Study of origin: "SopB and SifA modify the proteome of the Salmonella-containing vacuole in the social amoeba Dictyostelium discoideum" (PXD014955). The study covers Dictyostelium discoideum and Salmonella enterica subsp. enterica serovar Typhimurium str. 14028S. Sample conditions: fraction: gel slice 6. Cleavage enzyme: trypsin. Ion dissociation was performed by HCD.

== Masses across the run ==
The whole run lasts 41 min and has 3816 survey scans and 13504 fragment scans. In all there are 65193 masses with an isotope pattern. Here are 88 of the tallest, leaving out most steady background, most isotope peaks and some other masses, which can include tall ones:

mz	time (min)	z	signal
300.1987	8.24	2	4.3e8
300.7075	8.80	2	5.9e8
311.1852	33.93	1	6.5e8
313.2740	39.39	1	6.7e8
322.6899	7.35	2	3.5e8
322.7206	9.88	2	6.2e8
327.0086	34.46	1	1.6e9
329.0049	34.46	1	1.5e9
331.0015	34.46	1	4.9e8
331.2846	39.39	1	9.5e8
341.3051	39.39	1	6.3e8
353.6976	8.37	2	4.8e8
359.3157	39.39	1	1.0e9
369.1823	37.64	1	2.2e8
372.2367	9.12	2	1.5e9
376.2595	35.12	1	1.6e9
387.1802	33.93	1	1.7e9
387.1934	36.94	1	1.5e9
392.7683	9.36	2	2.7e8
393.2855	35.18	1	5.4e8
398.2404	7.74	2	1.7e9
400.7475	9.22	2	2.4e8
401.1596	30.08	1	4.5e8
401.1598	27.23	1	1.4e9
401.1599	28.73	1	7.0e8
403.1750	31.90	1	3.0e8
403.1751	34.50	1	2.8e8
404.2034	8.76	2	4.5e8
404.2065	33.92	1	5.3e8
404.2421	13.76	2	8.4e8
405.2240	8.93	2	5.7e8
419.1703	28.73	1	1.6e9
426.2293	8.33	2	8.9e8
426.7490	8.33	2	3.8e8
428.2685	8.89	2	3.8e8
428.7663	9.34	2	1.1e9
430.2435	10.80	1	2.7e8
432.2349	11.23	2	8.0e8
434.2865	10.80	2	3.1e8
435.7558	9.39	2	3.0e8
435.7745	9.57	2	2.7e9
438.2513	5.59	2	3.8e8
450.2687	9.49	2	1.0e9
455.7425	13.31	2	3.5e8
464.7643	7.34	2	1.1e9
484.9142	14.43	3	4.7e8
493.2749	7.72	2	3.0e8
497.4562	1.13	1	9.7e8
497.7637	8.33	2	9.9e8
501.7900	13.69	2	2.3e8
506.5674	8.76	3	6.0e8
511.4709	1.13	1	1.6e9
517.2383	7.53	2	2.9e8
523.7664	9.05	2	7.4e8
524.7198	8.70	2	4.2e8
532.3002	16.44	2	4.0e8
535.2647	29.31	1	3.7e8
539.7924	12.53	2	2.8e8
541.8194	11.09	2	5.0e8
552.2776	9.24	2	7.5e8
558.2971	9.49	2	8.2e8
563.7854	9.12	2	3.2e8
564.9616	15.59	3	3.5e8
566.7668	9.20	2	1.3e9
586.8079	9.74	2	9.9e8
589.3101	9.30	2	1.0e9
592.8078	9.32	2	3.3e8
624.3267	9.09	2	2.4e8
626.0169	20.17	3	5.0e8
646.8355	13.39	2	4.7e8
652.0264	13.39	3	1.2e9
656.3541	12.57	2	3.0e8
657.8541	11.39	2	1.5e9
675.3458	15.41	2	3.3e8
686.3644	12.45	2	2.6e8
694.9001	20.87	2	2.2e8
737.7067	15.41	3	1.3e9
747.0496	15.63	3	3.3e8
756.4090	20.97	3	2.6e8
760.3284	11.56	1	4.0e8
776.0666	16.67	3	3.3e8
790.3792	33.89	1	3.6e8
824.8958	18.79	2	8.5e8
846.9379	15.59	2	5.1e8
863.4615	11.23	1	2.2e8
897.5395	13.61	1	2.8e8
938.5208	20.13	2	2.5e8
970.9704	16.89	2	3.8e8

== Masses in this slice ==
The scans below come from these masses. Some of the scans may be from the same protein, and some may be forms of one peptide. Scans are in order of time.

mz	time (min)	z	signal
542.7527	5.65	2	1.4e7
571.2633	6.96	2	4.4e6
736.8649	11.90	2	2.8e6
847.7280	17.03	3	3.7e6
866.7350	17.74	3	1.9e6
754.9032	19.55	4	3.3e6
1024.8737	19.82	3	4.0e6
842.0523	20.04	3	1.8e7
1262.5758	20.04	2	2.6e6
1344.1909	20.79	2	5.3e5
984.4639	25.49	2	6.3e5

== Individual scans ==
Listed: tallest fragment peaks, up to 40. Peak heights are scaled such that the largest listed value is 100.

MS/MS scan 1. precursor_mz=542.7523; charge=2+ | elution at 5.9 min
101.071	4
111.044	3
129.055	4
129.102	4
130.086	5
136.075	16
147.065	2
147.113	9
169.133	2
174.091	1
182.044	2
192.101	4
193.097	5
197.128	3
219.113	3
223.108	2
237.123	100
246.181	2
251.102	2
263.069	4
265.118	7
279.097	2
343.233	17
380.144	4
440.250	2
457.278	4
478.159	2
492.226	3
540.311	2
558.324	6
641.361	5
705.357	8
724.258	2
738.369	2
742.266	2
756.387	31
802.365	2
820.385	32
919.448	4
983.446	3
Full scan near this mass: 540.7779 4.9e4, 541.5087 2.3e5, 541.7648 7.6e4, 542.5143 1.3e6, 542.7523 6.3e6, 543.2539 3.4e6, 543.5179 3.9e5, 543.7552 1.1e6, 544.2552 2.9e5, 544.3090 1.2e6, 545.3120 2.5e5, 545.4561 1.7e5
Fragment assignments:
147.113,y1+ +K
246.181,y2+ +V
343.233,y3+ +P
457.278,y4+ +N
558.324,y5+ +T
705.357,y6+ +M[+15.9949]
820.385,y7+ +D
983.446,y8+ +Y
492.226,y8++
265.118,b2+ +TY
380.144,b3+ +D
742.266,b6+ +M[+15.9949]TN
129.102,y1-H2O+
130.086,y1-NH3+
440.250,y4-NH3+
540.311,y5-H2O+
641.361,y6-CH4SO+
756.387,y7-CH4SO+
919.448,y8-CH4SO+
724.258,b6-H2O+
237.123,a2+
169.133,int. PV-CO
197.128,int. PV
251.102,int. YD-CO
263.069,int. DM[+15.9949]
279.097,int. YD
478.159,int. DM[+15.9949]TN
136.075,Imm-Y
Shortlist:
1. TYDM[+15.9949]TNPVK [0.99]
Source protein: Actin-related protein 3 (arpC, P42528)

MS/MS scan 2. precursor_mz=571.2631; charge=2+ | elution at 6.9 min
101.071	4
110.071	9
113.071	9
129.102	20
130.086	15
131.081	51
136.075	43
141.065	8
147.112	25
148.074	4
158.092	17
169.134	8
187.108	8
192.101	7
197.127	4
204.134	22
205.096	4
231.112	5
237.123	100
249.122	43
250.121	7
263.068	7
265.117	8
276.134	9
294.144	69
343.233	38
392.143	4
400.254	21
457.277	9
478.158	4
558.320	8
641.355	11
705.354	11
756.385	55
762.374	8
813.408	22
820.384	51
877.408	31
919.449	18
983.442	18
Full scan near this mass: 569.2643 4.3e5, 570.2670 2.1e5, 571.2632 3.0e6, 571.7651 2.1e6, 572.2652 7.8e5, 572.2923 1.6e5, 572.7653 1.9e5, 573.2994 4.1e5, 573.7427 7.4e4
Against scan 1, the neutral mass is about 57.02 Da heavier. The peaks in common include scan 1's y1+, y3+, y4+, y5+, y6+, y7+ and y8+.
Fragment assignments:
147.112,y1+ +K
343.233,y3+ +PV
457.277,y4+ +N
558.320,y5+ +T
705.354,y6+ +M[+15.9949]
820.384,y7+ +D
983.442,y8+ +Y
129.102,y1-H2O+
130.086,y1-NH3+
641.355,y6-CH4SO+
756.385,y7-CH4SO+
919.449,y8-CH4SO+
131.081,a1+
294.144,a2+
169.134,int. PV-CO
197.127,int. PV
263.068,int. DM[+15.9949]
478.158,int. DM[+15.9949]TN
136.075,Imm-Y
Shortlist:
1. [+57.0215]-TYDM[+15.9949]TNPVK [0.60]
2. TYD[+57.0215]M[+15.9949]TNPVK [0.10]
Source protein: Actin-related protein 3 (arpC, P42528), if the peptide is right

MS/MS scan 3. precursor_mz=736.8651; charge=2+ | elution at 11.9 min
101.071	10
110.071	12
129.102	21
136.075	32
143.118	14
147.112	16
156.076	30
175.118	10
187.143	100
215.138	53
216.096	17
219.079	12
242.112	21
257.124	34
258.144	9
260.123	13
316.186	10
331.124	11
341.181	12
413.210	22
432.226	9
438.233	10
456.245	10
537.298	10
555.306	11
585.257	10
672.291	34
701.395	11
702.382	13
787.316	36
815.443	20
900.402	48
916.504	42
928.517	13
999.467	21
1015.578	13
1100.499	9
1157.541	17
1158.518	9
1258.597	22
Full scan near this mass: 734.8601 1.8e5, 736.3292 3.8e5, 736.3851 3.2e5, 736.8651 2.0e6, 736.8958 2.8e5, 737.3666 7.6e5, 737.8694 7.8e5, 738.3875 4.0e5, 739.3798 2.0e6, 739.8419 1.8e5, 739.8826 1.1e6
Fragment assignments:
156.076,y1+ +H
257.124,y2+ +T
413.210,y4+ +GV
585.257,y6+ +GD
672.291,y7+ +S
787.316,y8+ +D
900.402,y9+ +I
999.467,y10+ +V
1157.541,y12+ +GT
1258.597,y13+ +T
215.138,b2+ +TL
316.186,b3+ +T
456.245,b5-H2O+
555.306,b6-H2O+
187.143,a2+
242.112,int. TGT-H2O
258.144,int. GTV
260.123,int. TGT
110.071,Imm-H
Shortlist:
1. TLTGTVIDSGDGVTH [0.99]
Source protein: Actin-related protein 3 (arpC, P42528)

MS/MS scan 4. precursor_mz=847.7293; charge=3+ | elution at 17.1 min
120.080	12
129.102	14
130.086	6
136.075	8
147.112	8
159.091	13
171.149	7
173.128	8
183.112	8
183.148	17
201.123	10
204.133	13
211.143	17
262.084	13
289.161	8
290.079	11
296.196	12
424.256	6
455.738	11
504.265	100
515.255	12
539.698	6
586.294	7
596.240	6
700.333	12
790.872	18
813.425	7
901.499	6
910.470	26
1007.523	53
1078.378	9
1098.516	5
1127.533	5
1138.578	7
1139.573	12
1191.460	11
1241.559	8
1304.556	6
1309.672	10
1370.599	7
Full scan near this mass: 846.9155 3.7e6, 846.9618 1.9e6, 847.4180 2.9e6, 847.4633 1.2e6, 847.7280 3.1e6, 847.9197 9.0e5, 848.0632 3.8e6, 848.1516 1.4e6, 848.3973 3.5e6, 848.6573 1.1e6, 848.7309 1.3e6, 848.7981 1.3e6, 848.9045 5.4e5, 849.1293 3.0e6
Fragment assignments:
289.161,y2+ +NR
515.255,y4+ +PE
586.294,y5+ +A
700.333,y6+ +N
813.425,y7+ +L
910.470,y8+ +P
455.738,y8++
1007.523,y9+ +P
504.265,y9++
290.079,b2+ +C[+57.0215]E
539.698,b8++
596.240,b9++ +L
1304.556,b10+ +L
262.084,a2+
183.148,int. PL-CO
211.143,int. PL
120.080,Imm-F
136.075,Imm-Y
Shortlist:
1. C[+57.0215]EPEDHYFLLTEPPLNAPENR [0.99]
Source protein: Actin-related protein 3 (arpC, P42528)

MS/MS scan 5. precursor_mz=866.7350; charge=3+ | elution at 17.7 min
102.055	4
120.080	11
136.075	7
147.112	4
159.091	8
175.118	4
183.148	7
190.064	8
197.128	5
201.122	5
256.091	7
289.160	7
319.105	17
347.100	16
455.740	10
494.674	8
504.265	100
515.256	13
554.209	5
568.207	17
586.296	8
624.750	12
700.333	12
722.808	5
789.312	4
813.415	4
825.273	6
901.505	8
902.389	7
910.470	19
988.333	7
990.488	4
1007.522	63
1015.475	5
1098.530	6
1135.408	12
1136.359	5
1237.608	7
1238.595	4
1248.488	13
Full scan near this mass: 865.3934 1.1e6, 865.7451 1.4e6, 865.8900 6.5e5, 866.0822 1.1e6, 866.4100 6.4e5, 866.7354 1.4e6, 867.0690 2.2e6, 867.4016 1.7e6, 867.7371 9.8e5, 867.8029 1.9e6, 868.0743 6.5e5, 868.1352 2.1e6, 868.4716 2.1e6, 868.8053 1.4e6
Fragment assignments:
175.118,y1+ +R
289.160,y2+ +N
515.256,y4+ +PE
586.296,y5+ +A
700.333,y6+ +N
813.415,y7+ +L
910.470,y8+ +P
455.740,y8++
1007.522,y9+ +P
504.265,y9++
1237.608,y11+ +TE
347.100,b2+ +C[+57.0215]E[+57.0215]
825.273,b6+
988.333,b7+ +Y
494.674,b7++
1135.408,b8+ +F
568.207,b8++
1248.488,b9+ +L
624.750,b9++
990.488,y9-NH3+
722.808,b11-H2O++
319.105,a2+
789.312,int. PEDHYF
102.055,Imm-E
120.080,Imm-F
136.075,Imm-Y
Shortlist:
1. C[+57.0215]E[+57.0215]PEDHYFLLTEPPLNAPENR [0.35]
2. [+57.0215]-C[+57.0215]EPEDHYFLLTEPPLNAPENR [0.35]
Source protein: Actin-related protein 3 (arpC, P42528), if the peptide is right

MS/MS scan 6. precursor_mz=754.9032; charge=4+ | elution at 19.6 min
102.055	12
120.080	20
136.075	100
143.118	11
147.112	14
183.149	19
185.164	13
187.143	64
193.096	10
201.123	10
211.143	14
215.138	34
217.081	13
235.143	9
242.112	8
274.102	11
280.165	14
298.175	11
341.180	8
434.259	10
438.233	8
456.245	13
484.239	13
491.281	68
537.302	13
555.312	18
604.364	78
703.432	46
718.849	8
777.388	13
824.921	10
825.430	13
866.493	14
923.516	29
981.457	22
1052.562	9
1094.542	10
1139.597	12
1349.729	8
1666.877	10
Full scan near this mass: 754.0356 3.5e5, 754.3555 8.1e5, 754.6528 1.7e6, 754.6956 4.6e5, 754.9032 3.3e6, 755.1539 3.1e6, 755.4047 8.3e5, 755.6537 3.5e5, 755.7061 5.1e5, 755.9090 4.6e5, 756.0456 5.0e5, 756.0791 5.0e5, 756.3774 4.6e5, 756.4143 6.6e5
Fragment assignments:
147.112,y1+ +K
434.259,y4+ +SSI
491.281,y5+ +G
604.364,y6+ +I
703.432,y7+ +V
866.493,y8+ +Y
923.516,y9+ +G
1052.562,y10+ +E
1139.597,y11+ +S
1349.729,y13+ +PI
215.138,b2+ +TL
777.388,b16++
298.175,b3-H2O+
456.245,b5-H2O+
555.312,b6-H2O+
718.849,b15-H2O++
824.921,b17-H2O++
187.143,a2+
183.149,int. IP-CO
201.123,int. TV
211.143,int. IP
217.081,int. SE
274.102,int. SEG
484.239,int. PISEG
102.055,Imm-E
136.075,Imm-Y
Shortlist:
1. TLTGTVIDSGDGVTHVIPISEGYVIGSSIK via the M+1 peak [0.90]
Source protein: Actin-related protein 3 (arpC, P42528)

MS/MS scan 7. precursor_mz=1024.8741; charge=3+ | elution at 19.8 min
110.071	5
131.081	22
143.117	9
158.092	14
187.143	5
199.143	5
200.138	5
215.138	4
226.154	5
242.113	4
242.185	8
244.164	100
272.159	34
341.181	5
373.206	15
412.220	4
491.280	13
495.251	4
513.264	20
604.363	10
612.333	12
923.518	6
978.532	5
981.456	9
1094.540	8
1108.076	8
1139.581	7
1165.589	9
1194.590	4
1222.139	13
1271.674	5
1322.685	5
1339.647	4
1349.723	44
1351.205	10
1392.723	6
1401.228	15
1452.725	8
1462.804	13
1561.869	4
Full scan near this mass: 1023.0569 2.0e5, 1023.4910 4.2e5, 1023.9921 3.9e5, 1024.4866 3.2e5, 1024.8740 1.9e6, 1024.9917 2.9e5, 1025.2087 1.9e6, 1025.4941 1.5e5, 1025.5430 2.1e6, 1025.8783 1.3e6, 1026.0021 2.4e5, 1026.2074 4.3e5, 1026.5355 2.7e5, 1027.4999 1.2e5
Fragment assignments:
491.280,y5+
604.363,y6+ +I
923.518,y9+ +GYV
1139.581,y11+ +SE
1349.723,y13+ +PI
1462.804,y14+ +I
1561.869,y15+ +V
978.532,y19++
1108.076,y22++ +SGD
1165.589,y23++ +D
1222.139,y24++ +I
1271.674,y25++ +V
1401.228,y28++ +TGT
272.159,b2+ +[+57.0215]-TL
373.206,b3+ +T
242.185,y2-H2O+
1392.723,y28-NH3++
412.220,b4-H2O+
513.264,b5-H2O+
612.333,b6-H2O+
131.081,a1+
244.164,a2+
187.143,int. LT-CO
215.138,int. LT
110.071,Imm-H
Shortlist:
1. [+57.0215]-TLTGTVIDSGDGVTHVIPISEGYVIGSSIK [0.35]
Source protein: Actin-related protein 3 (arpC, P42528), if the peptide is right

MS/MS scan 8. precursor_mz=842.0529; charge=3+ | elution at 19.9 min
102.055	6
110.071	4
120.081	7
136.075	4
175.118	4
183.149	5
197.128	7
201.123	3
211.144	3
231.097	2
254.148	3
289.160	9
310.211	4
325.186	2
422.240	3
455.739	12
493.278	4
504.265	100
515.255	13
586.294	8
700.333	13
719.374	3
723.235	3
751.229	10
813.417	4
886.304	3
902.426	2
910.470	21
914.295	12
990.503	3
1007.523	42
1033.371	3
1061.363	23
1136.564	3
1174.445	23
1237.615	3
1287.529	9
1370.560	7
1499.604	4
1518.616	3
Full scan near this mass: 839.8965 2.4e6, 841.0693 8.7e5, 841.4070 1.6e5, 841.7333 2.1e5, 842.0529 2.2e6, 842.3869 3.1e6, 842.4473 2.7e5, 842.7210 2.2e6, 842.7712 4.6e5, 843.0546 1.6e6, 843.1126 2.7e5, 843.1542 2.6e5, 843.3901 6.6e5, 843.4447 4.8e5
Compared with scan 4, the neutral mass is about 17.03 Da lighter. Recurring here: that scan's y4+, y5+, y6+, y7+, y8+, y8++, y9+ and y9++. Moved by the same mass: that scan's b10+ to 1287.529.
Fragment assignments:
175.118,y1+ +R
289.160,y2+ +N
515.255,y4+ +PE
586.294,y5+ +A
700.333,y6+ +N
813.417,y7+ +L
910.470,y8+ +P
455.739,y8++
1007.523,y9+ +P
504.265,y9++
1136.564,y10+ +E
1237.615,y11+ +T
751.229,b6+
914.295,b7+ +Y
1061.363,b8+ +F
1174.445,b9+ +L
1287.529,b10+ +L
990.503,y9-NH3+
1370.560,b11-H2O+
1499.604,b12-H2O+
723.235,a6+
886.304,a7+
1033.371,a8+
183.149,int. PL-CO
211.144,int. PL
231.097,int. TE
325.186,int. PLN
422.240,int. PPLN
493.278,int. PPLNA
102.055,Imm-E
110.071,Imm-H
120.081,Imm-F
136.075,Imm-Y
Shortlist:
1. C[+39.9949]EPEDHYFLLTEPPLNAPENR [0.65]
Source protein: Actin-related protein 3 (arpC, P42528), if the peptide is right

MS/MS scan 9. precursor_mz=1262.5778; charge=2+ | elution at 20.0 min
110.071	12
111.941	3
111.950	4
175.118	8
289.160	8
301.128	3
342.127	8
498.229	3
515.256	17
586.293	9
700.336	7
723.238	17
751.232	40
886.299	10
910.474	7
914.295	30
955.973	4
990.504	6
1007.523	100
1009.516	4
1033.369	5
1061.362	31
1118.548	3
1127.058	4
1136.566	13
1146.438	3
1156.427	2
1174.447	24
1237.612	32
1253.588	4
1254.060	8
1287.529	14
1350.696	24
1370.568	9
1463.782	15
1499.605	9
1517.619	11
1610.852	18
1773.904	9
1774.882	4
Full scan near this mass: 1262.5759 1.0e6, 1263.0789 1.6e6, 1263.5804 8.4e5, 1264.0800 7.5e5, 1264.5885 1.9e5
Relative to scan 4, the neutral mass is about 17.03 Da lighter. Recurring here: that scan's y2+, y4+, y5+, y6+, y8+ and y9+. Shifted by that mass: scan 4's b10+ to 1287.529.
Fragment assignments:
175.118,y1+ +R
289.160,y2+ +N
515.256,y4+ +PE
586.293,y5+ +A
700.336,y6+ +N
910.474,y8+ +PL
1007.523,y9+ +P
1136.566,y10+ +E
1237.612,y11+ +T
1350.696,y12+ +L
1463.782,y13+ +L
1610.852,y14+ +F
1773.904,y15+ +Y
751.232,b6+
914.295,b7+ +Y
1061.362,b8+ +F
1174.447,b9+ +L
1287.529,b10+ +L
1517.619,b12+ +TE
498.229,y4-NH3+
990.504,y9-NH3+
1118.548,y10-H2O+
1156.427,b9-H2O+
1370.568,b11-H2O+
1499.605,b12-H2O+
723.238,a6+
886.299,a7+
1033.369,a8+
1254.060,precursor-NH3++
301.128,int. HY
342.127,int. PED
110.071,Imm-H
Shortlist:
1. C[+39.9949]EPEDHYFLLTEPPLNAPENR [0.70]
Source protein: Actin-related protein 3 (arpC, P42528), if the peptide is right

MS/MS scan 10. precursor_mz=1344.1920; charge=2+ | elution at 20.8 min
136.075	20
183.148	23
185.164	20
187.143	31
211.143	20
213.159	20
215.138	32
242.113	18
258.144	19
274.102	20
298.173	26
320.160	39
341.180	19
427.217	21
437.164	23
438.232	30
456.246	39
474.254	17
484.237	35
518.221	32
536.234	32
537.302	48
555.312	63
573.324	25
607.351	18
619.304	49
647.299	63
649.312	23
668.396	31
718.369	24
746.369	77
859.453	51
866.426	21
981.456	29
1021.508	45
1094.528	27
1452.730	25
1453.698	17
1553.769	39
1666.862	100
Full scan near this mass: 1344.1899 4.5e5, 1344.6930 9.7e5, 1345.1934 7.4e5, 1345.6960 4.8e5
Fragment assignments:
1021.508,y10+
215.138,b2+ +TL
474.254,b5+ +TGT
573.324,b6+ +V
1553.769,b16+
1666.862,b17+ +I
258.144,y3-H2O+
298.173,b3-H2O+
456.246,b5-H2O+
555.312,b6-H2O+
668.396,b7-H2O+
187.143,a2+
274.102,int. SEG
320.160,int. GYV
427.217,int. PISE
437.164,int. SEGY
484.237,int. PISEG
647.299,int. PISEGY
136.075,Imm-Y
Shortlist:
1. TLTGTVIDSGDGVTHVIPISEGYVIGS [0.60]
Source protein: Actin-related protein 3 (arpC, P42528), if the peptide is right

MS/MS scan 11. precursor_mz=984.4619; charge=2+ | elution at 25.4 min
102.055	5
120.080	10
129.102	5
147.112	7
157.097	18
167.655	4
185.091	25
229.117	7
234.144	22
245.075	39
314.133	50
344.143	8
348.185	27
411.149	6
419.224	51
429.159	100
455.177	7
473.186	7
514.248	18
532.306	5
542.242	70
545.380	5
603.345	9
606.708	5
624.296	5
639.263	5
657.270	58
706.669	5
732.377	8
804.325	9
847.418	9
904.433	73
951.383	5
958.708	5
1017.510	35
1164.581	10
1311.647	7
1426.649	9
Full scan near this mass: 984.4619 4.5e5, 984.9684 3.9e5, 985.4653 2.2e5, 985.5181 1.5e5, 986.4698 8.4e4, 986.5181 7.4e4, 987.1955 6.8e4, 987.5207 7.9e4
Fragment assignments:
147.112,y1+ +K
234.144,y2+ +S
348.185,y3+ +N
419.224,y4+ +A
532.306,y5+ +I
603.345,y6+ +A
732.377,y7+ +E
847.418,y8+ +D
904.433,y9+ +G
1017.510,y10+ +I
1164.581,y11+ +F
1311.647,y12+ +F
185.091,b2+ +[+27.9949]-GV
314.133,b3+ +E
429.159,b4+ +D
542.242,b5+ +L
657.270,b6+ +D
129.102,y1-H2O+
411.149,b4-H2O+
639.263,b6-H2O+
157.097,a2+
514.248,a5+
229.117,int. VE
245.075,int. ED
344.143,int. VED
473.186,int. EDLD
102.055,Imm-E
120.080,Imm-F
Shortlist:
1. [+27.9949]-GVEDLDFFIGDEAIANSK [0.90]
Source protein: Actin-related protein 3 (arpC, P42528)

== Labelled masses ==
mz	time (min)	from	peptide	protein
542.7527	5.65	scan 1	TYDM[+15.9949]TNPVK	arpC
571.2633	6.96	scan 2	[+57.0215]-TYDM[+15.9949]TNPVK (uncertain)	arpC, if the peptide is right
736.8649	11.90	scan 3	TLTGTVIDSGDGVTH	arpC
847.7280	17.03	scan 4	C[+57.0215]EPEDHYFLLTEPPLNAPENR	arpC
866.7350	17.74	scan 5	C[+57.0215]E[+57.0215]PEDHYFLLTEPPLNAPENR (only a guess)	arpC, if the peptide is right
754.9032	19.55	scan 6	TLTGTVIDSGDGVTHVIPISEGYVIGSSIK via the M+1 peak	arpC
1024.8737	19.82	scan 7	[+57.0215]-TLTGTVIDSGDGVTHVIPISEGYVIGSSIK (only a guess)	arpC, if the peptide is right
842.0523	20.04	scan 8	C[+39.9949]EPEDHYFLLTEPPLNAPENR (uncertain)	arpC, if the peptide is right
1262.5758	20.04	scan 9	C[+39.9949]EPEDHYFLLTEPPLNAPENR (uncertain)	arpC, if the peptide is right
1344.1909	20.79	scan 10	TLTGTVIDSGDGVTHVIPISEGYVIGS (uncertain)	arpC, if the peptide is right
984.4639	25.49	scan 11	[+27.9949]-GVEDLDFFIGDEAIANSK	arpC

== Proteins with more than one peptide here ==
- Scans 1, 3, 4, 6 and 11: 5 peptides of Actin-related protein 3 (arpC, P42528). These scans cover residues 54-80, 104-124 and 162-191 of its 418 residues. Scans 2, 5, 7, 8, 9 and 10 may belong here too.